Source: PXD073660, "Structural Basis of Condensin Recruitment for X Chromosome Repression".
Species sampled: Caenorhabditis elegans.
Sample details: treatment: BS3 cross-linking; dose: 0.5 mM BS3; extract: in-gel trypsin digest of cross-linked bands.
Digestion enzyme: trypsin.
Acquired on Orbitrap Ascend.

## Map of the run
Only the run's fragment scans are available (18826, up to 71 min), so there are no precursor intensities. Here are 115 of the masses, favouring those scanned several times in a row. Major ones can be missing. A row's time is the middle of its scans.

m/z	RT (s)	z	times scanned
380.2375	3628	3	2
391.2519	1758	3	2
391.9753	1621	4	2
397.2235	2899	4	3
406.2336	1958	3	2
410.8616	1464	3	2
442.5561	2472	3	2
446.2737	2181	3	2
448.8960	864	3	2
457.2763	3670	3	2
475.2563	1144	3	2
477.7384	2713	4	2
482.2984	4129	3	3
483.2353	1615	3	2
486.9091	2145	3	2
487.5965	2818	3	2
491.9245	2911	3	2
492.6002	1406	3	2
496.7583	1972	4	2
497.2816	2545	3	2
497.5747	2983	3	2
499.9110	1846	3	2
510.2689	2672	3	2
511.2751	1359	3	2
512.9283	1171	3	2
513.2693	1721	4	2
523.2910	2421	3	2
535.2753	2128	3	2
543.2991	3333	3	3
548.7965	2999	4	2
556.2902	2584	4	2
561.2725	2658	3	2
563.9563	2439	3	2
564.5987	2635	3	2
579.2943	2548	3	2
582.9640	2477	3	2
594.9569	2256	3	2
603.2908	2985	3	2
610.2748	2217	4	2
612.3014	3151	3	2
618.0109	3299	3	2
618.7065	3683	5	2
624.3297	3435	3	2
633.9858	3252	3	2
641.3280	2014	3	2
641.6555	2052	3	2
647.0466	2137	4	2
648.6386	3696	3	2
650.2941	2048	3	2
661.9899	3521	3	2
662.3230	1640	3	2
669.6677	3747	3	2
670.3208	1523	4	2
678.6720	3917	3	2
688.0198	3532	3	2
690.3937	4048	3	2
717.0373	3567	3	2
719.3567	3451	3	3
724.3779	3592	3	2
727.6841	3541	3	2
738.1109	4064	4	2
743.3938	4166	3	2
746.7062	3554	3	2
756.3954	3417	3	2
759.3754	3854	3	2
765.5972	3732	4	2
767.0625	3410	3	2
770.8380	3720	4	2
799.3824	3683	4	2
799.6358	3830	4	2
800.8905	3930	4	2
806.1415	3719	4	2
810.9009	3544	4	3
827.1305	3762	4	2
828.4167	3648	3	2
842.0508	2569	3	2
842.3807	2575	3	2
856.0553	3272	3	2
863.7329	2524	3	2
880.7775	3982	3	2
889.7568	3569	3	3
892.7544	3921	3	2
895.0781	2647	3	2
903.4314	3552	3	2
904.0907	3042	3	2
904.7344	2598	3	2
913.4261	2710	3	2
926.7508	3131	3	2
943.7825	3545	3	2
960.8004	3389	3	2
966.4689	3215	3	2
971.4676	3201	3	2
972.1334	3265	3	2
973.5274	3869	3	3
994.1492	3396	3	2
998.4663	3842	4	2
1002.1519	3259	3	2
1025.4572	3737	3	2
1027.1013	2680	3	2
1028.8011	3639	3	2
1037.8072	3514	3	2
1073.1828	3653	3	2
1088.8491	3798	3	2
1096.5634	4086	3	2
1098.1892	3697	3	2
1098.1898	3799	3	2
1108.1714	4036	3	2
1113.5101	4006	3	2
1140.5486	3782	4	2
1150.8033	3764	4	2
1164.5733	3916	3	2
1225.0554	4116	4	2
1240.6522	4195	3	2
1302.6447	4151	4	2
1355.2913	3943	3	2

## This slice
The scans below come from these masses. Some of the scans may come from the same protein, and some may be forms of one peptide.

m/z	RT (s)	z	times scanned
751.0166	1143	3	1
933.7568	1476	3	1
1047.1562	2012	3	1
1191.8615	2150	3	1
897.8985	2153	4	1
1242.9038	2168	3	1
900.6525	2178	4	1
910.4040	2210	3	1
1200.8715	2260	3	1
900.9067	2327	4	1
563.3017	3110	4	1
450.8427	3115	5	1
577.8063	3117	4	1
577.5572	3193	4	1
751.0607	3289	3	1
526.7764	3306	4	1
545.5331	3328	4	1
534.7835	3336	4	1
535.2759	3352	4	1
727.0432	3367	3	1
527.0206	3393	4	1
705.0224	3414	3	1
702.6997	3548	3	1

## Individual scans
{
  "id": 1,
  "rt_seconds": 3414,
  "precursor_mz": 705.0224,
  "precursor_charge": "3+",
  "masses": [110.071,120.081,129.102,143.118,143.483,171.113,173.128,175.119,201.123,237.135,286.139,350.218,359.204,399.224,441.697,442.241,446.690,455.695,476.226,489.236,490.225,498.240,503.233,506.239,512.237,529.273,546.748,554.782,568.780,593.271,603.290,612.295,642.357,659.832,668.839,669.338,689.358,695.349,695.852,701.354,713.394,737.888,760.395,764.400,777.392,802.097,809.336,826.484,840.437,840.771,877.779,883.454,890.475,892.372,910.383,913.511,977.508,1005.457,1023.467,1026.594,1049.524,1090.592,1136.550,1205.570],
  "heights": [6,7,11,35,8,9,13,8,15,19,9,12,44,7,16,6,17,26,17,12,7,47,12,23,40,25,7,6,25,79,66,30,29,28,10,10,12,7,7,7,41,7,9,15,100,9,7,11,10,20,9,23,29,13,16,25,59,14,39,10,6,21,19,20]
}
Matched peaks:
y1 +R	175.119
y3 +PS	359.204
y4 +M(ox)	506.239
y5 +S	593.271
y7 +AL	777.392
y8 +L	890.475
y9 +S	977.508
y10 +L	1090.592
b2 +VH	237.135
b3 +I	350.218
b7	809.336
b8 +T	910.383
b8^2	455.695
b9 +L	1023.467
b9^2	512.237
b10 +L	1136.550
b10^2	568.780
b11^2 +S	612.295
b12^2 +L	668.839
y4-64	442.241
y5-64	529.273
y6-64	642.357
y7-64	713.394
y8-64	826.484
y9-64	913.511
y10-64	1026.594
b8-18	892.372
b8-18^2	446.690
b9-18	1005.457
b9-18^2	503.233
b11-18	1205.570
b11-18^2	603.290
b12-18^2	659.832
b13-18^2	695.349
internal LS-28	173.128
internal LS	201.123
immonium H	110.071
b12^2 13C	669.338
b13-18^2 13C	695.852
Best match: VHINGC(triox)HTLLSLALSM(ox)PSR, probability 85%
Protein: Condensin complex subunit dpy-26 (dpy-26, G5EGE9)

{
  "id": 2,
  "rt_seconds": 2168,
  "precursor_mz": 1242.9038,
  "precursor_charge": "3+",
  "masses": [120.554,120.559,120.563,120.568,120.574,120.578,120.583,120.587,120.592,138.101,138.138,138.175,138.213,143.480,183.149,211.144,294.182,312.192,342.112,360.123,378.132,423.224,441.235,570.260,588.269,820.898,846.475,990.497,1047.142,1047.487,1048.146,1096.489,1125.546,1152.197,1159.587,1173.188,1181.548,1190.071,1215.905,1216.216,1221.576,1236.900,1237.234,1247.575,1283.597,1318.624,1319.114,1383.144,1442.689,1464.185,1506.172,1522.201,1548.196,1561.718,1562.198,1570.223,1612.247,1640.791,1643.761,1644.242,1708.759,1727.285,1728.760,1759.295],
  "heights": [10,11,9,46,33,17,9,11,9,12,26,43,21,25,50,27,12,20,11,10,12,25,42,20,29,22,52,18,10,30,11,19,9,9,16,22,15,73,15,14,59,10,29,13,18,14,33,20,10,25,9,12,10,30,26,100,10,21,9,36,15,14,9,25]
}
Matched peaks:
y9	990.497
y13	1442.689
y15 +PT	1640.791
y15^2	820.898
y19^2	1047.487
y20^2 +R	1125.546
y21^2 +E	1190.071
y22^2 +D	1247.575
y24^2 +AA	1318.624
y26^2 +YQ	1464.185
y28^2 +PD	1570.223
b2 +(+26)-AL	211.144
b3 +T	312.192
b4 +E	441.235
b5 +M(ox)	588.269
y21-17^2	1181.548
y28-17^2	1561.718
b3-18	294.182
b4-18	423.224
b5-18	570.260
a2	183.149
prec-64^3	1221.576
prec-18^3	1236.900
prec-17^3	1237.234
internal M(ox)PD	360.123
internal TEM(ox)	378.132
Best match: (+26)-ALTEM(ox)PDYQAADERPNNQPTTSTYGTANTENRK, probability 35%
Protein: Condensin complex subunit dpy-26 (dpy-26, G5EGE9), if the peptide is right

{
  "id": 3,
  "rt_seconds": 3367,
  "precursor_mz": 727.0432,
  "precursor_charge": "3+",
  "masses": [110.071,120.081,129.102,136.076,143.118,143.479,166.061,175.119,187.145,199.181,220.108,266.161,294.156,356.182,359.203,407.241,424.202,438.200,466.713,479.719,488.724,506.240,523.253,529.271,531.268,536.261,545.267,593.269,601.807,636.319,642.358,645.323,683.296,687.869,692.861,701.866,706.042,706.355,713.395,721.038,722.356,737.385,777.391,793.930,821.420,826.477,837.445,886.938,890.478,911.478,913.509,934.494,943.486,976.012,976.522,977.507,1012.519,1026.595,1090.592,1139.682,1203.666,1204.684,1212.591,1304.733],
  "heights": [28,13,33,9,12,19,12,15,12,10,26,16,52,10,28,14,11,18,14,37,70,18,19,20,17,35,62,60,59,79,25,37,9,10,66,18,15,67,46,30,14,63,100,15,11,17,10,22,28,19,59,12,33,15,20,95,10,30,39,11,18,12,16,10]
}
Matched peaks:
y1 +R	175.119
y3 +PS	359.203
y4 +M(ox)	506.240
y5 +S	593.269
y6 +L	706.355
y7 +A	777.391
y8 +L	890.478
y9 +S	977.507
y10 +L	1090.592
y11 +L	1203.666
y12 +T	1304.733
y16^2	886.938
y17^2 +I	943.486
b2 +VH(cam)	294.156
b3 +I	407.241
b7^2	438.200
b8^2 +T	488.724
b9^2 +L	545.267
b10^2 +L	601.807
b11^2 +S	645.323
b12^2 +L	701.866
b13^2 +A	737.385
b14^2 +L	793.930
b15^2 +S	837.445
y5-64	529.271
y6-64	642.358
y7-64	713.395
y8-64	826.477
y9-64	913.509
y10-64	1026.595
y11-64	1139.682
b8-18^2	479.719
b9-18^2	536.261
b11-18^2	636.319
b12-18^2	692.861
a2	266.161
prec-18^3	721.038
immonium H	110.071
Best match: VH(cam)INGC(cam)HTLLSLALSM(ox)PSR, probability 40% / (cam)-VHINGC(cam)HTLLSLALSM(ox)PSR, probability 30%
The doubt is over which residue is modified.
Protein: Condensin complex subunit dpy-26 (dpy-26, G5EGE9), if the peptide is right

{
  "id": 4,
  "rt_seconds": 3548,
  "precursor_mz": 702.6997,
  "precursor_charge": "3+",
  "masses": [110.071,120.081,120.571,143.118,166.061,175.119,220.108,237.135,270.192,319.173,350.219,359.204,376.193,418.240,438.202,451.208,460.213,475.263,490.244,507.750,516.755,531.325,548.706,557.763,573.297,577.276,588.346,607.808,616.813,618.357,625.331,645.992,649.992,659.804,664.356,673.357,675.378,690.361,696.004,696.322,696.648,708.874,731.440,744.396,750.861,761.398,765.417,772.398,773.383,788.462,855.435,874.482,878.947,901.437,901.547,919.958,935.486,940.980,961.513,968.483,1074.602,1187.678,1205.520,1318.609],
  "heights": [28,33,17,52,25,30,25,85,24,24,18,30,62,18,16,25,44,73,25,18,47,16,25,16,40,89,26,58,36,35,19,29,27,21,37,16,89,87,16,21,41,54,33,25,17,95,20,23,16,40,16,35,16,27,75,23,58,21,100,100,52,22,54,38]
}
Against scan 1, this peptide measures about 6.97 Da lighter. Recurring here: that scan's b2, b3, y1 and y3.
Matched peaks:
y1 +R	175.119
y3 +PS	359.204
y4 +M	490.244
y5 +S	577.276
y6 +L	690.361
y7 +A	761.398
y8 +L	874.482
y9 +S	961.513
y10 +L	1074.602
y11 +L	1187.678
y16^2	878.947
y17^2 +I	935.486
b2 +VH	237.135
b3 +I	350.219
b8^2	460.213
b9^2 +L	516.755
b10^2 +L	573.297
b11^2 +S	616.813
b12^2 +L	673.357
b13^2 +A	708.874
b14^2 +L	765.417
b8-18^2	451.208
b9-18^2	507.750
b11-18^2	607.808
b12-18^2	664.356
immonium H	110.071
Best match: VHINGC(cam)HTLLSLALSMPSR, probability 99%
Protein: Condensin complex subunit dpy-26 (dpy-26, G5EGE9)

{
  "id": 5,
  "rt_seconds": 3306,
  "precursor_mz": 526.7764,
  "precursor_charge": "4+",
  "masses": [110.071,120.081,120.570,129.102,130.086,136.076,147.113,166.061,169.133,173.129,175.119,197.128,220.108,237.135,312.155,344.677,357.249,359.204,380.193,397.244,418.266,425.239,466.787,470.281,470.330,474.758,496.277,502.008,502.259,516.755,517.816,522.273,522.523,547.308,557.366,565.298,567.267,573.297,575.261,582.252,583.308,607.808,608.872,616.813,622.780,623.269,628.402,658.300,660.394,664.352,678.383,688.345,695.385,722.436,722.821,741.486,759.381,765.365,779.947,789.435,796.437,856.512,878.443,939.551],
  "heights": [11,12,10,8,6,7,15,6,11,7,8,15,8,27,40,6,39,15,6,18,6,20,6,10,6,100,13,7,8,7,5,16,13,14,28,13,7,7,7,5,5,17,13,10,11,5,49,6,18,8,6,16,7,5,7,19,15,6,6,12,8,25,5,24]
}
Compared with scan 4, the neutral mass is about 2.00 Da lighter. The peaks in common include that scan's b2, b9^2, b10^2, b11^2, y1 and y3. Shifted by that mass: that scan's y5 to 575.261, y6 to 688.345, y7 to 759.381.
Matched peaks:
y1 +R	175.119
y3 +PS	359.204
y5 +S(-h2o)M(ox)	575.261
y6 +L	688.345
y6^2	344.677
y7 +A	759.381
y7^2	380.193
y18^4	502.008
b2 +VH	237.135
b9^2	516.755
b10^2 +L	573.297
b11^2 +S	616.813
y7-64	695.385
b11-18^2	607.808
b12-18^2	664.352
prec-18^4	522.273
prec-17^4	522.523
immonium H	110.071
y18^4 13C	502.259
Best match: VHINGC(cam)HTLLSLALS(-h2o)M(ox)PSR, probability 85%
Protein: Condensin complex subunit dpy-26 (dpy-26, G5EGE9)

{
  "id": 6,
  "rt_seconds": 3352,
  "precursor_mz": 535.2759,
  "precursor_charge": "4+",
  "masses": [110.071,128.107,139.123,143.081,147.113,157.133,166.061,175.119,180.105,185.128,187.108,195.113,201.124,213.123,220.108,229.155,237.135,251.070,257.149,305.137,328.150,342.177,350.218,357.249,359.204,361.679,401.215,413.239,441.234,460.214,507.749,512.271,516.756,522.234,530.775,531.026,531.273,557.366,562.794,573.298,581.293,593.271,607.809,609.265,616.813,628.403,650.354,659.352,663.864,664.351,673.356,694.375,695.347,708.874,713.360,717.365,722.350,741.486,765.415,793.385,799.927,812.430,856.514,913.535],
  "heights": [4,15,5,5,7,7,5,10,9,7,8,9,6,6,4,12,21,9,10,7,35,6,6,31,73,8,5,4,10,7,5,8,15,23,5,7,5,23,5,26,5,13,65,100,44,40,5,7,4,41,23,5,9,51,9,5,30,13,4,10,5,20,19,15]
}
Against scan 4, this peptide measures about 32.00 Da heavier. Recurring here: that scan's b9^2, b10^2, b11^2, b12^2, b13^2, b14^2, y1 and y3. Moved by the same mass: scan 4's y4 to 522.234, y5 to 609.265, y6 to 722.350, y7 to 793.385.
Matched peaks:
y1 +R	175.119
y3 +PS	359.204
y3^2	180.105
y4 +M(diox)	522.234
y5 +S	609.265
y5^2	305.137
y6 +L	722.350
y6^2	361.679
y7 +A	793.385
b2 +VH	237.135
b3 +I	350.218
b8^2	460.214
b9^2 +L	516.756
b10^2 +L	573.298
b11^2 +S	616.813
b12^2 +L	673.356
b13^2 +A	708.874
b14^2 +L	765.415
y3-17	342.177
b9-18^2	507.749
b11-18^2	607.809
b12-18^2	664.351
b15-18^2	799.927
prec-18^4	530.775
internal LA-28	157.133
internal LA	185.128
internal LS	201.124
internal SM(diox)	251.070
immonium H	110.071
prec-18^4 13C	531.026
prec-18^4 13C2	531.273
Best match: VHINGC(cam)HTLLSLALSM(diox)PSR, probability 90%
Protein: Condensin complex subunit dpy-26 (dpy-26, G5EGE9)

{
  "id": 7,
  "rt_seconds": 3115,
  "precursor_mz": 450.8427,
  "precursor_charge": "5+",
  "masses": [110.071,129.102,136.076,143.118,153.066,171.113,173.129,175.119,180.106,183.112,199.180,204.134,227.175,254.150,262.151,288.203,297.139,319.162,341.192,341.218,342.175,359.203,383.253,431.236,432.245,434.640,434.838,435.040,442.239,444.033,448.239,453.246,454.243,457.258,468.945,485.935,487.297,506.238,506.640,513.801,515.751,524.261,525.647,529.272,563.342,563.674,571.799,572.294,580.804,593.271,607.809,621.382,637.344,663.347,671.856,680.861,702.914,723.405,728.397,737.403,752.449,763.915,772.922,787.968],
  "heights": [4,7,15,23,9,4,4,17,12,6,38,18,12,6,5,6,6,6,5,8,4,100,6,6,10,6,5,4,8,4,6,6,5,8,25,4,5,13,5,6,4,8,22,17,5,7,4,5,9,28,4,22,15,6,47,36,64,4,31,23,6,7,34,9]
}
Compared with scan 1, the neutral mass is about 137.13 Da heavier. Recurring here: that scan's y1, y3, y4 and y5. Shifted by that mass, divided by the ion's charge: scan 1's b8^2 to 524.261 (b9^2 here), b9^2 to 580.804 (b10^2 here), b10^2 to 637.344 (b11^2 here), b11^2 to 680.861 (b12^2 here), b12^2 to 737.403 (b13^2 here).
Matched peaks:
y1 +R	175.119
y2 +S	262.151
y3 +P	359.203
y3^2	180.106
y4 +M(ox)	506.238
y5 +S	593.271
y5^2	297.139
b9^2	524.261
b10^2 +L	580.804
b11^2 +L	637.344
b12^2 +S	680.861
b12^3	454.243
b13^2 +L	737.403
b14^2 +A	772.922
y3-18	341.192
y3-17	342.175
y4-64	442.239
y5-64	529.272
b9-17^2	515.751
b10-18^2	571.799
b10-17^2	572.294
b12-18^2	671.856
b13-18^2	728.397
b14-18^2	763.915
internal LL-28	199.180
internal LL	227.175
immonium H	110.071
Best match: KVHINGC(cam)HTLLSLALSM(ox)PSR, probability 99%
Protein: Condensin complex subunit dpy-26 (dpy-26, G5EGE9)

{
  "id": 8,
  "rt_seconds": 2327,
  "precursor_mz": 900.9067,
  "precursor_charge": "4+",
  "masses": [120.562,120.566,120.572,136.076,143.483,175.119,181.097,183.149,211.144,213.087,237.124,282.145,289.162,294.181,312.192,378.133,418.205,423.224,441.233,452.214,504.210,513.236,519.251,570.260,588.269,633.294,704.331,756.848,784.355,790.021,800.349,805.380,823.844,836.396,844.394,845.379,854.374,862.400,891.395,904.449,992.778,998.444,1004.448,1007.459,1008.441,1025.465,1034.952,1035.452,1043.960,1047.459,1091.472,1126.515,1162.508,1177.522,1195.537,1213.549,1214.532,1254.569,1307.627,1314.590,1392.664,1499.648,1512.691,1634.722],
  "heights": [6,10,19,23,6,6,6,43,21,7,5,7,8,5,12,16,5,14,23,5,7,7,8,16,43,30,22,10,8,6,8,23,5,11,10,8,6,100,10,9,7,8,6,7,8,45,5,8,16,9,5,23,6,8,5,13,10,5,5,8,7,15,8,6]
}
Matched peaks:
y1 +R	175.119
y2 +N	289.162
y3 +E	418.205
y4 +T	519.251
y5 +N	633.294
y6 +A	704.331
y7 +T	805.380
y8 +G	862.400
y9 +Y	1025.465
y9^2	513.236
y10 +T	1126.515
y11 +S	1213.549
y12 +T	1314.590
y14 +PT	1512.691
y14^2	756.848
y23^2	1254.569
y27^3	1004.448
y8-18	844.394
y8-17	845.379
y9-18	1007.459
y9-17	1008.441
y11-18	1195.537
b7-18	784.355
internal PD	213.087
internal TEM(ox)	378.133
internal PDYQ	504.210
immonium Y	136.076
Best match: (me2)-ALTEM(ox)PDYQAADERPNNQPTTSTYGTANTENR, probability 40%
Protein: Condensin complex subunit dpy-26 (dpy-26, G5EGE9), if the peptide is right

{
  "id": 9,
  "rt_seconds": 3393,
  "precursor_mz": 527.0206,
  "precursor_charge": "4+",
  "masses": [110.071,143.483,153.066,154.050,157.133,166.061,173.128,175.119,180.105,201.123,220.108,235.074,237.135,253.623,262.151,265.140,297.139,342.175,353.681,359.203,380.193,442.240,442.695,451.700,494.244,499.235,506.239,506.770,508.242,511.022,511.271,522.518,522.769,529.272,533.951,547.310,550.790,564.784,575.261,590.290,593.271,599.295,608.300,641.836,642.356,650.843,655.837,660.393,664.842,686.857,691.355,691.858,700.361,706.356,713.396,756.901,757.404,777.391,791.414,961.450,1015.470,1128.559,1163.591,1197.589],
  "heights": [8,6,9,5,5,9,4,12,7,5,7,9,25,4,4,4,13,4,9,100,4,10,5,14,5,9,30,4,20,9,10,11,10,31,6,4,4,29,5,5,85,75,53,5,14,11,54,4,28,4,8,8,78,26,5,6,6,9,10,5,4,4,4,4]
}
Relative to scan 5, the neutral mass is about 0.98 Da heavier. The peaks in common include that scan's b2, y1 and y3.
Matched peaks:
y1 +R	175.119
y2 +S	262.151
y3 +P	359.203
y3^2	180.105
y4 +M(ox)	506.239
y4^2	253.623
y5 +S	593.271
y5^2	297.139
y6 +L	706.356
y6^2	353.681
y7 +A	777.391
b2 +VH	237.135
b8^2	451.700
b9 +L	1015.470
b9^2	508.242
b10 +L	1128.559
b10^2	564.784
b11^2 +S	608.300
b12^2 +L	664.842
b13^2 +A	700.361
b14^2 +L	756.901
b15^3 +S	533.951
y3-17	342.175
y4-64	442.240
y5-64	529.272
y5-18	575.261
y5-64^2	265.140
y6-64	642.356
y7-64	713.396
y7-18^2	380.193
b8-18^2	442.695
b9-18^2	499.235
b11-18	1197.589
b11-18^2	599.295
b12-18^2	655.837
b13-18^2	691.355
b15-18^2	791.414
prec-64^4	511.022
prec-18^4	522.518
prec-17^4	522.769
internal LS-28	173.128
internal LS	201.123
internal SM(ox)	235.074
immonium H	110.071
prec-64^4 13C	511.271
b13-18^2 13C	691.858
b14^2 13C	757.404
Best match: VHIN(-nh3)GC(cam)HTLLSLALSM(ox)PSR, probability 70%
Protein: Condensin complex subunit dpy-26 (dpy-26, G5EGE9), if the peptide is right

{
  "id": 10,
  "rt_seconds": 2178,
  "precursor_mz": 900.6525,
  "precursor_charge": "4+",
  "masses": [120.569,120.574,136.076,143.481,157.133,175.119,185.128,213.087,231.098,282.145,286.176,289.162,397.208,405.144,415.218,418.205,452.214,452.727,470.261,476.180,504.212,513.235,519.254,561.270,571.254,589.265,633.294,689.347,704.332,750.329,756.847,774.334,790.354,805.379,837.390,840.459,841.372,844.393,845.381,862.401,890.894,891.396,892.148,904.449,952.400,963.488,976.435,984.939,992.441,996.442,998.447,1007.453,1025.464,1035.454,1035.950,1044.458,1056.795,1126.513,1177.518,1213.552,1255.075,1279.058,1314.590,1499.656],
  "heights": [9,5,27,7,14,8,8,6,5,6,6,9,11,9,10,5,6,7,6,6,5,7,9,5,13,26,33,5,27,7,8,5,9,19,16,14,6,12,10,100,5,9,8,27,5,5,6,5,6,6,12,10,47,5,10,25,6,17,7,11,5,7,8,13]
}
Matched peaks: -
Best match: no confident match

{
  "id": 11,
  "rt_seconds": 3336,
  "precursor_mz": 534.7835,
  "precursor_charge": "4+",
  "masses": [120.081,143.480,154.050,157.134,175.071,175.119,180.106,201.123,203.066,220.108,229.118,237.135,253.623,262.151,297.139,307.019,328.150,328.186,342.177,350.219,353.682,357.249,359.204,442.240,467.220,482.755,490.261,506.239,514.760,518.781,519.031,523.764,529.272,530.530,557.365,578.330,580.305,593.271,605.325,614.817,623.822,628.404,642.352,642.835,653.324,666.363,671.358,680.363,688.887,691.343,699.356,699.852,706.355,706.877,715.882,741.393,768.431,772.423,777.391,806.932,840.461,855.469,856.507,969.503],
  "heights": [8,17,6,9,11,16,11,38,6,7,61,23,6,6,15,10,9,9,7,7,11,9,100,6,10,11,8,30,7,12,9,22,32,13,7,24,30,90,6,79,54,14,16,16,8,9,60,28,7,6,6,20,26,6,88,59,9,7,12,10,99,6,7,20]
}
Relative to scan 1, this peptide measures about 23.06 Da heavier. Shared peaks include scan 1's b2, b3, y1, y3, y4, y5 and y7. Moved by the same mass, divided by the ion's charge: scan 1's b8^2 to 467.220, b9^2 to 523.764, b10^2 to 580.305, b11^2 to 623.822, b12^2 to 680.363.
Matched peaks:
y1 +R	175.119
y2 +S	262.151
y3 +P	359.204
y3^2	180.106
y4 +M(ox)	506.239
y4^2	253.623
y5 +S	593.271
y5^2	297.139
y6 +L	706.355
y6^2	353.682
y7 +A	777.391
b2 +VH	237.135
b3 +I	350.219
b8^2	467.220
b9^2 +L	523.764
b10^2 +L	580.305
b11^2 +S	623.822
b12^2 +L	680.363
b13^2 +A	715.882
b14^2 +L	772.423
y3-17	342.177
y4-64	442.240
y5-64	529.272
y6-64	642.352
b9-18^2	514.760
b11-18^2	614.817
b12-18^2	671.358
b13-18^2	706.877
b15-18^2	806.932
prec-64^4	518.781
prec-17^4	530.530
internal LS	201.123
prec-64^4 13C	519.031
Best match: VHINGC(pam)HTLLSLALSM(ox)PSR, probability 70%
Protein: Condensin complex subunit dpy-26 (dpy-26, G5EGE9), if the peptide is right

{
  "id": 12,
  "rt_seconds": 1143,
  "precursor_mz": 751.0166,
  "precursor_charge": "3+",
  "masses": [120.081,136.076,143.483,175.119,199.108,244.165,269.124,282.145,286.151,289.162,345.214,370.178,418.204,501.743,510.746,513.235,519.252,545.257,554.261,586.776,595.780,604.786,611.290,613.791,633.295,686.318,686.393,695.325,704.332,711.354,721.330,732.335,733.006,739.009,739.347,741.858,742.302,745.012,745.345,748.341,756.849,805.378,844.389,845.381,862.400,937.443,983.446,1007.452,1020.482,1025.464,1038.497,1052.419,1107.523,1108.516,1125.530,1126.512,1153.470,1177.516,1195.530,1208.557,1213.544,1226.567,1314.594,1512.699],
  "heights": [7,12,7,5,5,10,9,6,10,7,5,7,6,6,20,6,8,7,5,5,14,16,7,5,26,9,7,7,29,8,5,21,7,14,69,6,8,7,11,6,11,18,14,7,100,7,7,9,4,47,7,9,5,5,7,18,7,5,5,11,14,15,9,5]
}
Matched peaks:
y1 +R	175.119
y2 +N	289.162
y3 +E	418.204
y4 +T	519.252
y5 +N	633.295
y6 +A	704.332
y7 +T	805.378
y8 +G	862.400
y9 +Y	1025.464
y9^2	513.235
y10 +T	1126.512
y11 +S	1213.544
y12 +T	1314.594
y14 +PT	1512.699
y14^2	756.849
y18^2	983.446
b2 +ER	286.151
b5 +PNN	611.290
b6 +Q	739.347
b6^2	370.178
b8 +PT	937.443
b9 +T	1038.497
b10 +S	1125.530
b11 +T	1226.567
b11^2	613.791
b12^2 +Y	695.325
y6-18	686.318
y8-18	844.389
y8-17	845.381
y9-18	1007.452
y11-18	1195.530
y14-17^2	748.341
b2-17	269.124
b6-18	721.330
b9-18	1020.482
b9-18^2	510.746
b10-18	1107.523
b10-18^2	554.261
b11-18	1208.557
b11-18^2	604.786
a6	711.354
prec-18^3	745.012
prec-17^3	745.345
internal PT	199.108
immonium Y	136.076
Best match: ERPNNQPTTSTYGTANTENR, probability 99%
Protein: Condensin complex subunit dpy-26 (dpy-26, G5EGE9)

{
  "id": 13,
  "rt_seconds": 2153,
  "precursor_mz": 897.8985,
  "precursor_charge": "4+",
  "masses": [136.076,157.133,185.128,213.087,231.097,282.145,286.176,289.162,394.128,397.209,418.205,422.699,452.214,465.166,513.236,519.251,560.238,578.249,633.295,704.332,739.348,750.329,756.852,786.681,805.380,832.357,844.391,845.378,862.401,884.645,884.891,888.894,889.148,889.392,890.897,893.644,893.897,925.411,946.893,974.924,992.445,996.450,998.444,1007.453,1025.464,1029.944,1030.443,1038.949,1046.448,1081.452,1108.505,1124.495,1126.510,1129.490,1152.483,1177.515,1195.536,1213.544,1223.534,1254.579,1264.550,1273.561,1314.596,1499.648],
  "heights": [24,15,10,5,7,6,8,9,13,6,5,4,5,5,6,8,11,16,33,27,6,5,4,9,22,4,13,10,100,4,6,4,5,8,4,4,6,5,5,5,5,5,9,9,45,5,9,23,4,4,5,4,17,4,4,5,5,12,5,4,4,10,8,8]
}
Relative to scan 12, this peptide measures about 1337.54 Da heavier. The peaks in common include that scan's y7, y8, y9, y9^2, y10, y11, y12 and y14^2. Moved by the same mass, divided by the ion's charge: scan 12's b6^2 to 1038.949 (b18^2 here).
Matched peaks:
y2 +NR	289.162
y3 +E	418.205
y4 +T	519.251
y5 +N	633.295
y6 +A	704.332
y7 +T	805.380
y8 +G	862.401
y9 +Y	1025.464
y9^2	513.236
y10 +T	1126.510
y11 +S	1213.544
y12 +T	1314.596
y14^2 +PT	756.852
y23^2	1254.579
b2 +AL	185.128
b3 +T	286.176
b5 +EM(diox)	578.249
b9	1081.452
b10 +A	1152.483
b11 +A	1223.534
b17^2	974.924
b18^2 +Q	1038.949
y8-18	844.391
y8-17	845.378
y8-18^2	422.699
y9-18	1007.453
y10-18	1108.505
y11-18	1195.536
b4-18	397.209
b5-18	560.238
b18-18^2	1029.944
b18-17^2	1030.443
b20-17^2	1129.490
b23-18^2	1273.561
a2	157.133
a10	1124.495
prec-17^4	893.644
internal PD	213.087
internal TE	231.097
internal TEM(diox)	394.128
immonium Y	136.076
prec-17^4 13C	893.897
Best match: ALTEM(diox)PDYQAADERPNNQPTTSTYGTANTENR, probability 90%
Protein: Condensin complex subunit dpy-26 (dpy-26, G5EGE9)

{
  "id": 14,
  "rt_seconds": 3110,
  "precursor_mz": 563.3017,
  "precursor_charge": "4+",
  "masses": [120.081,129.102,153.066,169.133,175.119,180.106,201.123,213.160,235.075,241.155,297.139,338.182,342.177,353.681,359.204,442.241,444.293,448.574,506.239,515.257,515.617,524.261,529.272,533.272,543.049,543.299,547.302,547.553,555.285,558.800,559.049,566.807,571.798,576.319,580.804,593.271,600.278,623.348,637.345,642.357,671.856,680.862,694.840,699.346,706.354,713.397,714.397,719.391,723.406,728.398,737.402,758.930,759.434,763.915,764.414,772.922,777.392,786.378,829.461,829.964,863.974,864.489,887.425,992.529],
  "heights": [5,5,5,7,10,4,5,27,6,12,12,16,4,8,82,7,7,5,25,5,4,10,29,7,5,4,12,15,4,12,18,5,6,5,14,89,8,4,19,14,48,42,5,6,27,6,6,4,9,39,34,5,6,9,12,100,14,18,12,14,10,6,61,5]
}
Same neutral mass as scan 7, at another charge and at about the same time. Shared peaks include that scan's b13^2, b14^2, y1, y3, y3^2, y4, y5 and y5^2.
Matched peaks:
y1 +R	175.119
y3 +PS	359.204
y3^2	180.106
y4 +M(ox)	506.239
y5 +S	593.271
y5^2	297.139
y6 +L	706.354
y6^2	353.681
y7 +A	777.392
b9^2	524.261
b10^2 +L	580.804
b11^2 +L	637.345
b12^2 +S	680.862
b13^2 +L	737.402
b14^2 +A	772.922
b14^3	515.617
b15^2 +L	829.461
y3-17	342.177
y4-64	442.241
y5-64	529.272
y6-64	642.357
y7-64	713.397
b9-18^2	515.257
b10-18^2	571.798
b12-18^2	671.856
b13-18^2	728.398
b14-18^2	763.915
b14-17^2	764.414
b16-18^2	863.974
prec-64^4	547.302
prec-18^4	558.800
prec-17^4	559.049
internal LS	201.123
internal SM(ox)	235.075
prec-64^4 13C	547.553
b15^2 13C	829.964
Best match: KVHINGC(cam)HTLLSLALSM(ox)PSR, probability 99%
Protein: Condensin complex subunit dpy-26 (dpy-26, G5EGE9)

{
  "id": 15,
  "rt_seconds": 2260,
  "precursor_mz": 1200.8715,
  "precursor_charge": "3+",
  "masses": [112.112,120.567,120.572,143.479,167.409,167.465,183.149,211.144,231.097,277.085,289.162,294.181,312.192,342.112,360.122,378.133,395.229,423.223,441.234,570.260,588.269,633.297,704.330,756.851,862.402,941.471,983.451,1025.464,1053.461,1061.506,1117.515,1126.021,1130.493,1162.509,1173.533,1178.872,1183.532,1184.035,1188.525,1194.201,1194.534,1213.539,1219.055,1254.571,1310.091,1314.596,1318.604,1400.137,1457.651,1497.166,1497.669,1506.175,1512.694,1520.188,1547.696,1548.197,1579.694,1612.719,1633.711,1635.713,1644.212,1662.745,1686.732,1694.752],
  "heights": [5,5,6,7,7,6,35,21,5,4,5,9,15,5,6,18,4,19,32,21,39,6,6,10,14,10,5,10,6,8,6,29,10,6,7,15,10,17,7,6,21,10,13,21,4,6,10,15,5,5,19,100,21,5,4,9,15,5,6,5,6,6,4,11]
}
Relative to scan 13, the neutral mass is about 12.03 Da heavier. The peaks in common include that scan's y5, y6, y8, y9, y11, y12, y14^2 and y23^2.
Matched peaks:
y2 +NR	289.162
y5 +NTE	633.297
y6 +A	704.330
y8 +GT	862.402
y9 +Y	1025.464
y11 +ST	1213.539
y12 +T	1314.596
y14 +PT	1512.694
y14^2	756.851
y18^2	983.451
y19^2 +R	1061.506
y20^2 +E	1126.021
y21^2 +D	1183.532
y22^2 +A	1219.055
y23^2 +A	1254.571
y24^2 +Q	1318.604
y25^2 +Y	1400.137
y26^2 +D	1457.651
y27^2 +P	1506.175
y28^2 +M(ox)	1579.694
y29^2 +E	1644.212
y30^2 +T	1694.752
b21^2	1194.534
y20-17^2	1117.515
y24-17^2	1310.091
y27-18^2	1497.166
y27-17^2	1497.669
y28-64^2	1547.696
y30-64^2	1662.745
internal TE	231.097
internal EM(ox)	277.085
internal M(ox)PD	360.122
internal TEM(ox)	378.133
y21^2 13C	1184.035
y28-64^2 13C	1548.197
Best match: (me2)-ALTEM(ox)PDYQAADERPNNQPTTSTYGTANTENR, probability 90%
Protein: Condensin complex subunit dpy-26 (dpy-26, G5EGE9)

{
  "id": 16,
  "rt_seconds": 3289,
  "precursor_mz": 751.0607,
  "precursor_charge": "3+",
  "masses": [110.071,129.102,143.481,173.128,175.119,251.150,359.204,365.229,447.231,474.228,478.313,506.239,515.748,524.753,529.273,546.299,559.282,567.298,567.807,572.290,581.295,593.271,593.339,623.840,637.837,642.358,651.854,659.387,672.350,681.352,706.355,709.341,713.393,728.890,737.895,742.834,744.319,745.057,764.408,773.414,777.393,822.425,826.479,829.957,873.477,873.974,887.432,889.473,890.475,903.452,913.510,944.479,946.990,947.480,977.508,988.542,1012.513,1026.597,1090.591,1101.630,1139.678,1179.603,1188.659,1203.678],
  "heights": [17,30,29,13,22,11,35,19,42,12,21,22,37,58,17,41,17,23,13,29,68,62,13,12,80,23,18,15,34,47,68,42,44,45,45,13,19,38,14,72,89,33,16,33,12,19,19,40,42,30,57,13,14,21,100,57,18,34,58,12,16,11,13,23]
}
Against scan 14, the neutral mass is about 0.98 Da heavier. Recurring here: that scan's y1, y3, y4, y5, y6 and y7. Shifted by that mass, divided by the ion's charge: that scan's b9^2 to 524.753, b10^2 to 581.295, b11^2 to 637.837, b12^2 to 681.352, b13^2 to 737.895.
Matched peaks:
y1 +R	175.119
y3 +PS	359.204
y4 +M(ox)	506.239
y5 +S	593.271
y6 +L	706.355
y7 +A	777.393
y8 +L	890.475
y9 +S	977.508
y10 +L	1090.591
y11 +L	1203.678
y16^2	887.432
y18^2 +HI	1012.513
b3 +KVH	365.229
b4 +I	478.313
b5 +N(deam)	593.339
b8^2 +GC(cam)H	474.228
b9^2 +T	524.753
b10^2 +L	581.295
b11^2 +L	637.837
b12^2 +S	681.352
b13^2 +L	737.895
b14^2 +A	773.414
b15^2 +L	829.957
b16^2 +S	873.477
b17^2 +M(ox)	946.990
y5-64	529.273
y6-64	642.358
y7-64	713.393
y8-64	826.479
y9-64	913.510
y10-64	1026.597
y11-64	1139.678
b9-18^2	515.748
b10-18^2	572.290
b12-18^2	672.350
b13-18^2	728.890
b14-18^2	764.408
prec-18^3	745.057
internal HI	251.150
immonium H	110.071
b16^2 13C	873.974
Best match: KVHIN(deam)GC(cam)HTLLSLALSM(ox)PSR, probability 98%
Protein: Condensin complex subunit dpy-26 (dpy-26, G5EGE9)

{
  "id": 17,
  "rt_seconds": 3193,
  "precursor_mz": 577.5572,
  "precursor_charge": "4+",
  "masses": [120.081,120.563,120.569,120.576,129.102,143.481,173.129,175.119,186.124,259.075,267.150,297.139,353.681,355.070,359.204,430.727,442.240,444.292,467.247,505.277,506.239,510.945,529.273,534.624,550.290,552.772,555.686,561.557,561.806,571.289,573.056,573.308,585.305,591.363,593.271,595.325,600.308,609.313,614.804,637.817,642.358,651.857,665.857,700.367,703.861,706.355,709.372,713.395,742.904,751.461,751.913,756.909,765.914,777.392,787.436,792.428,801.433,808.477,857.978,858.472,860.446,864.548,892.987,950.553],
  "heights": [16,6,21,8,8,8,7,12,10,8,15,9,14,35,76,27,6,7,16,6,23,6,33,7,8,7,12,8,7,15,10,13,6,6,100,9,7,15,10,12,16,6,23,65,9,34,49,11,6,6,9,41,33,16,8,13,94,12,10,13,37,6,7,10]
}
Matched peaks:
y1 +R	175.119
y3 +PS	359.204
y4 +M(ox)	506.239
y5 +S	593.271
y5^2	297.139
y6 +L	706.355
y6^2	353.681
y7 +A	777.392
b9^2	552.772
b10^2 +L	609.313
b11^2 +L	665.857
b12^2 +S	709.372
b13^2 +L	765.914
b13^3	510.945
b14^2 +A	801.433
b14^3	534.624
b15^2 +L	857.978
y4-64	442.240
y5-64	529.273
y6-64	642.358
y7-64	713.395
b10-18^2	600.308
b12-18^2	700.367
b13-18^2	756.909
b14-18^2	792.428
prec-64^4	561.557
prec-18^4	573.056
prec-64^4 13C	561.806
prec-18^4 13C	573.308
b15^2 13C	858.472
Best match: K(cam)VHINGC(cam)HTLLSLALSM(ox)PSR, probability 35% / KVHINGC(cam)H(cam)TLLSLALSM(ox)PSR, probability 20% / KVH(cam)INGC(cam)HTLLSLALSM(ox)PSR, probability 20% / (cam)-KVHINGC(cam)HTLLSLALSM(ox)PSR, probability 15%
The doubt is over which residue is modified.
Protein: Condensin complex subunit dpy-26 (dpy-26, G5EGE9)

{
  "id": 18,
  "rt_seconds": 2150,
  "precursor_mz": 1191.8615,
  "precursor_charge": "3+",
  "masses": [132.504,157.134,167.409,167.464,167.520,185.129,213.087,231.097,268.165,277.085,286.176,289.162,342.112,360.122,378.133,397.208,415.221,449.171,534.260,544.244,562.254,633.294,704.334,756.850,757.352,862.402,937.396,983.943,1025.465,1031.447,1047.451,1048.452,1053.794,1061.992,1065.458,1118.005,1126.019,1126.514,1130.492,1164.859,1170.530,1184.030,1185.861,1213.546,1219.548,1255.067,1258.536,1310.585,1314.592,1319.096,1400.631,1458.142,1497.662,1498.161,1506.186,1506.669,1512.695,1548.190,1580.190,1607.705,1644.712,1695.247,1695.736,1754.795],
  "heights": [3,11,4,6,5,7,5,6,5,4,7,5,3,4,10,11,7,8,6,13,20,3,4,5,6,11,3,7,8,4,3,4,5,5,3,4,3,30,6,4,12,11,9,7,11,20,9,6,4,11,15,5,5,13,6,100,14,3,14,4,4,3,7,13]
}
Compared with scan 15, the neutral mass is about 27.03 Da lighter. Shared peaks include scan 15's y5, y6, y8, y9, y11, y12, y14 and y14^2.
Matched peaks:
y2 +NR	289.162
y5 +NTE	633.294
y6 +A	704.334
y8 +GT	862.402
y9 +Y	1025.465
y10 +T	1126.514
y11 +S	1213.546
y12 +T	1314.592
y14 +PT	1512.695
y14^2	756.850
y16 +NQ	1754.795
y18^2 +PN(deam)	983.943
y19^2 +R	1061.992
y21^2 +DE	1184.030
y22^2 +A	1219.548
y23^2 +A	1255.067
y24^2 +Q	1319.096
y25^2 +Y	1400.631
y26^2 +D	1458.142
y27^2 +P	1506.669
y28^2 +M(ox)	1580.190
y29^2 +E	1644.712
b2 +AL	185.129
b3 +T	286.176
b4 +E	415.221
b5 +M(ox)	562.254
b8 +PDY	937.396
b9 +Q	1065.458
b14	1607.705
b18^2	1031.447
b20^2 +PT	1130.492
y20-17^2	1118.005
y24-17^2	1310.585
y27-18^2	1497.662
y27-17^2	1498.161
y28-64^2	1548.190
b3-18	268.165
b4-18	397.208
b5-18	544.244
b9-18	1047.451
a2	157.134
a5	534.260
prec-64^3	1170.530
prec-18^3	1185.861
internal PD	213.087
internal TE	231.097
internal EM(ox)	277.085
internal M(ox)PD	360.122
internal TEM(ox)	378.133
y14^2 13C	757.352
b9-18 13C	1048.452
Best match: ALTEM(ox)PDYQAADERPN(deam)NQPTTSTYGTANTENR, probability 75% / ALTEM(ox)PDYQAADERPNNQ(deam)PTTSTYGTANTENR, probability 15% / ALTEM(ox)PDYQAADERPNN(deam)QPTTSTYGTANTENR, probability 10%
The doubt is over which residue is modified.
Protein: Condensin complex subunit dpy-26 (dpy-26, G5EGE9)

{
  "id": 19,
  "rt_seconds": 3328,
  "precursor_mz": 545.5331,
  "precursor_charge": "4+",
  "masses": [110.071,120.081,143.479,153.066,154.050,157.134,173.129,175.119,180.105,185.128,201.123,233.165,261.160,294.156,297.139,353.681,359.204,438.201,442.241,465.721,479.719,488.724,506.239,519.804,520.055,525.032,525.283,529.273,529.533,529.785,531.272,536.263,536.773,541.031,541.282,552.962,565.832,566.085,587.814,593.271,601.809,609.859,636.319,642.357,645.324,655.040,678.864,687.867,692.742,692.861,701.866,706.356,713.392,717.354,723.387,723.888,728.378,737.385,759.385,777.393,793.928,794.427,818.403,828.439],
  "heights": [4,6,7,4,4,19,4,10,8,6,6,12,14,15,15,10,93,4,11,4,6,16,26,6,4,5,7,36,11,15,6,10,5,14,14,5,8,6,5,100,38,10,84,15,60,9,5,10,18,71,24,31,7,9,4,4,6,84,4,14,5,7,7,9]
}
Matched peaks:
y1 +R	175.119
y3 +PS	359.204
y3^2	180.105
y4 +M(ox)	506.239
y5 +S	593.271
y5^2	297.139
y6 +L	706.356
y6^2	353.681
y7 +A	777.393
b2 +(cam)-VH	294.156
b7^2	438.201
b8^2 +T	488.724
b10^2 +LL	601.809
b11^2 +S	645.324
b12^2 +L	701.866
b13^2 +A	737.385
b14^2 +L	793.928
y4-64	442.241
y5-64	529.273
y6-64	642.357
y7-64	713.392
y7-18	759.385
b8-18^2	479.719
b9-18^2	536.263
b11-18^2	636.319
b12-18^2	692.861
b13-18^2	728.378
b15-18^2	828.439
prec-64^4	529.533
prec-18^4	541.031
prec-17^4	541.282
internal LA-28	157.134
internal LS-28	173.129
internal LA	185.128
internal LS	201.123
immonium H	110.071
prec-64^4 13C	529.785
b14^2 13C	794.427
Best match: (cam)-VHINGC(cam)HTLLSLALSM(ox)PSR, probability 40% / VH(cam)INGC(cam)HTLLSLALSM(ox)PSR, probability 35%
The doubt is over which residue is modified.
Protein: Condensin complex subunit dpy-26 (dpy-26, G5EGE9), if the peptide is right

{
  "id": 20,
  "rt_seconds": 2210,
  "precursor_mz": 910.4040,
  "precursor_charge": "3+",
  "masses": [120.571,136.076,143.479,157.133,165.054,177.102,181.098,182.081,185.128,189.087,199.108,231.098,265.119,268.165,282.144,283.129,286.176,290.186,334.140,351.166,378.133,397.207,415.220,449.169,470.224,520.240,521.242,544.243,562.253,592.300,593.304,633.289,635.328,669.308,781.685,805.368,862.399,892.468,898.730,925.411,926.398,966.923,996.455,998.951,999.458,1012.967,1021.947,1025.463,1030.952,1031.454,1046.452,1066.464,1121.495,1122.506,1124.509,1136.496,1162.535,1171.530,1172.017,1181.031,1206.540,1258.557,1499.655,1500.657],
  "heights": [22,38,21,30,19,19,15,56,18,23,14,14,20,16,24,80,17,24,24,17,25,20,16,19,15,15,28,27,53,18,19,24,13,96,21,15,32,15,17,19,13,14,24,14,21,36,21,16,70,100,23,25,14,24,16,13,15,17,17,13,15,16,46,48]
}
Matched peaks:
y1 +Y	182.081
y2 +T	283.129
y6	669.308
y10	1122.506
b2 +AL	185.128
b3 +T	286.176
b4 +E	415.220
b5 +M(ox)	562.253
b10	1136.496
b17^2	966.923
b18^2 +Q	1030.952
y2-18	265.119
b3-18	268.165
b4-18	397.207
b5-18	544.243
b12-64	1258.557
b18-18^2	1021.947
b20-17^2	1121.495
b21-18^2	1171.530
b21-17^2	1172.017
a2	157.133
internal PT-18	181.098
internal TS	189.087
internal PT	199.108
internal TE	231.098
internal TEM(ox)	378.133
immonium Y	136.076
b18^2 13C	1031.454
Best match: ALTEM(ox)PDYQAADERPNNQPTTSTY, probability 90%
Protein: Condensin complex subunit dpy-26 (dpy-26, G5EGE9)

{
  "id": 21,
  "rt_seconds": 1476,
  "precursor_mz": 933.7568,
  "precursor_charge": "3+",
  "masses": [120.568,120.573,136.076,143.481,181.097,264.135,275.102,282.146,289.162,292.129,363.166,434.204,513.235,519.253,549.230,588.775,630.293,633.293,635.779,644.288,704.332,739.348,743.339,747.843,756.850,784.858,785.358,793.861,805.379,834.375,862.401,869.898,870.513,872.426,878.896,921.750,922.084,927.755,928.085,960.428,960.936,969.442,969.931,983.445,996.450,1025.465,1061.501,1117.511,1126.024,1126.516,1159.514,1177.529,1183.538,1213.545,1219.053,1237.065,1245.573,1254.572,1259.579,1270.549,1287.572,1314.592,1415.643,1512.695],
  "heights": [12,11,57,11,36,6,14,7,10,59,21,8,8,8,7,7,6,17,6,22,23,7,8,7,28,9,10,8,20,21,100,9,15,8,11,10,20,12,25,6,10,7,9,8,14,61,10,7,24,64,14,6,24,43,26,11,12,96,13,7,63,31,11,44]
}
Against scan 12, the neutral mass is about 548.22 Da heavier. The peaks in common include scan 12's y9, y9^2, y10, y11, y12, y14, y14^2 and y18^2. Moved by the same mass, divided by the ion's charge: that scan's b2 to 834.375 (b7 here), b5 to 1159.514 (b10 here), b6 to 1287.572 (b11 here), b6^2 to 644.288 (b11^2 here), b12^2 to 969.442 (b17^2 here).
Matched peaks:
y2 +NR	289.162
y4 +TE	519.253
y5 +N	633.293
y6 +A	704.332
y7 +T	805.379
y8 +G	862.401
y9 +Y	1025.465
y9^2	513.235
y10 +T	1126.516
y11 +S	1213.545
y12 +T	1314.592
y13 +T	1415.643
y14 +P	1512.695
y14^2	756.850
y18^2	983.445
y19^2 +R	1061.501
y20^2 +E	1126.024
y21^2 +D	1183.538
y22^2 +A	1219.053
y23^2 +A	1254.572
b2 +YQ	292.129
b3 +A	363.166
b4 +A	434.204
b5 +D	549.230
b7 +ER	834.375
b10 +PNN	1159.514
b11 +Q	1287.572
b11^2	644.288
b13^2 +PT	743.339
b14^2 +T	793.861
b17^2 +STY	969.442
y14-18^2	747.843
y20-17^2	1117.511
y23-18^2	1245.573
b2-17	275.102
b11-17	1270.549
b11-17^2	635.779
b14-18^2	784.858
b14-17^2	785.358
b16-18^2	878.896
b17-18^2	960.428
a2	264.135
a11	1259.579
prec-18^3	927.755
prec-17^3	928.085
immonium Y	136.076
b17-18^2 13C	960.936
Best match: YQAADERPNNQPTTSTYGTANTENR, probability 99%
Protein: Condensin complex subunit dpy-26 (dpy-26, G5EGE9)

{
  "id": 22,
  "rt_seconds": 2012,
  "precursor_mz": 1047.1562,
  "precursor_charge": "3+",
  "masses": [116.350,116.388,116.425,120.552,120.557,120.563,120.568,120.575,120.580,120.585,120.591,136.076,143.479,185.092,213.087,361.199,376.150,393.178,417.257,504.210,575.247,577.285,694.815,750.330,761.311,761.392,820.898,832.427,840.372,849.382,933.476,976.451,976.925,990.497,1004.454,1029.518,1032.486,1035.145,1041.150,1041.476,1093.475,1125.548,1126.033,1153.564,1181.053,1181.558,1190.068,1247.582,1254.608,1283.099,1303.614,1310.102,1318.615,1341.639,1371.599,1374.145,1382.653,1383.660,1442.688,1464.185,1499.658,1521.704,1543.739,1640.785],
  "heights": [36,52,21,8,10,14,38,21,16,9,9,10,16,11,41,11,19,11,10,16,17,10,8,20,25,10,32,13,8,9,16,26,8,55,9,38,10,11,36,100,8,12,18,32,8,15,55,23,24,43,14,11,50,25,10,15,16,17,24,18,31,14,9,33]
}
Matched peaks:
y3 +NRK	417.257
y6 +NTE	761.392
y7 +A	832.427
y8 +T	933.476
y9 +G	990.497
y10 +Y	1153.564
y10^2	577.285
y11 +T	1254.608
y12 +S	1341.639
y13 +T	1442.688
y14 +T	1543.739
y15 +P	1640.785
y15^2	820.898
y20^2	1125.548
y21^2 +E	1190.068
y22^2 +D	1247.582
y23^2 +A	1283.099
y24^2 +A	1318.615
y25^2 +Q	1382.653
y26^2 +Y	1464.185
y26^3	976.451
y27^2 +D	1521.704
b2 +PD	213.087
b3 +Y	376.150
b4 +Q	504.210
b5 +A	575.247
b7 +AD	761.311
b12	1371.599
b13 +Q	1499.658
b13^2	750.330
b15^2 +PT	849.382
y21-18^2	1181.053
y21-17^2	1181.558
y24-17^2	1310.102
y25-17^2	1374.145
b15-18^2	840.372
a2	185.092
prec-18^3	1041.150
prec-17^3	1041.476
internal YGTA	393.178
immonium Y	136.076
Best match: PDYQAADERPNNQPTTSTYGTANTENRK, probability 90%
Protein: Condensin complex subunit dpy-26 (dpy-26, G5EGE9)

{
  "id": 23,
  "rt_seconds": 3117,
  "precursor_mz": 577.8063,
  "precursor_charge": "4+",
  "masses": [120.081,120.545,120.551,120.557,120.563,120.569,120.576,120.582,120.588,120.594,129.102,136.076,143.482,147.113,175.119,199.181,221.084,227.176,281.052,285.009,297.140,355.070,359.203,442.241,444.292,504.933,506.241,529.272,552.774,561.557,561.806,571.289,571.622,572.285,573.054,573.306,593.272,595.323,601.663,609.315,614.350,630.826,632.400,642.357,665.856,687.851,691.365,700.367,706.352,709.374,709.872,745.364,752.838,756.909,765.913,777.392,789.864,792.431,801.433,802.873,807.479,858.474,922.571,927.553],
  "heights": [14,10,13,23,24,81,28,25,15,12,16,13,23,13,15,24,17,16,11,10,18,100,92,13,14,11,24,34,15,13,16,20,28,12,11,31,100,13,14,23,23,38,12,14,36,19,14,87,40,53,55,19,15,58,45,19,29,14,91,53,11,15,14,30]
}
Matched peaks: -
Best match: unknown

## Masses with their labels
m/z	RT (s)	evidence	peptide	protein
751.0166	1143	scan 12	ERPNNQPTTSTYGTANTENR	dpy-26
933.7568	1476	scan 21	YQAADERPNNQPTTSTYGTANTENR	dpy-26
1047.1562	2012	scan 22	PDYQAADERPNNQPTTSTYGTANTENRK	dpy-26
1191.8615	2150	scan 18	ALTEM(ox)PDYQAADERPN(deam)NQPTTSTYGTANTENR (site uncertain)	dpy-26
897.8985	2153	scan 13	ALTEM(diox)PDYQAADERPNNQPTTSTYGTANTENR	dpy-26
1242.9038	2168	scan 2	(+26)-ALTEM(ox)PDYQAADERPNNQPTTSTYGTANTENRK (only a guess)	dpy-26, if the peptide is right
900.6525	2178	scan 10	unknown	-
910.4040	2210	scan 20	ALTEM(ox)PDYQAADERPNNQPTTSTY	dpy-26
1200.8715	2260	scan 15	(me2)-ALTEM(ox)PDYQAADERPNNQPTTSTYGTANTENR	dpy-26
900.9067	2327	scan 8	(me2)-ALTEM(ox)PDYQAADERPNNQPTTSTYGTANTENR (only a guess)	dpy-26, if the peptide is right
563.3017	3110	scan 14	KVHINGC(cam)HTLLSLALSM(ox)PSR	dpy-26
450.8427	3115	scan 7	KVHINGC(cam)HTLLSLALSM(ox)PSR	dpy-26
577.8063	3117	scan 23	unknown	-
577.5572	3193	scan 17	K(cam)VHINGC(cam)HTLLSLALSM(ox)PSR (site uncertain)	dpy-26
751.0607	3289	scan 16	KVHIN(deam)GC(cam)HTLLSLALSM(ox)PSR	dpy-26
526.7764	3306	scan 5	VHINGC(cam)HTLLSLALS(-h2o)M(ox)PSR	dpy-26
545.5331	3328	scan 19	(cam)-VHINGC(cam)HTLLSLALSM(ox)PSR (only a guess)	dpy-26, if the peptide is right
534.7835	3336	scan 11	VHINGC(pam)HTLLSLALSM(ox)PSR (uncertain)	dpy-26, if the peptide is right
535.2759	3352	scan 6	VHINGC(cam)HTLLSLALSM(diox)PSR	dpy-26
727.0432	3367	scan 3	VH(cam)INGC(cam)HTLLSLALSM(ox)PSR (only a guess)	dpy-26, if the peptide is right
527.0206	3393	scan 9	VHIN(-nh3)GC(cam)HTLLSLALSM(ox)PSR (uncertain)	dpy-26, if the peptide is right
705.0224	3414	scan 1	VHINGC(triox)HTLLSLALSM(ox)PSR	dpy-26
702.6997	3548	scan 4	VHINGC(cam)HTLLSLALSMPSR	dpy-26

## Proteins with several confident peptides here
- Scans 1, 4, 5, 6, 7, 12, 13, 14, 15, 16, 17, 18, 20, 21 and 22: 7 peptides of Condensin complex subunit dpy-26 (dpy-26, G5EGE9). These scans cover residues 1091-1142 of its 1263 residues. Scans 2, 3, 8, 9, 11 and 19 may belong here too.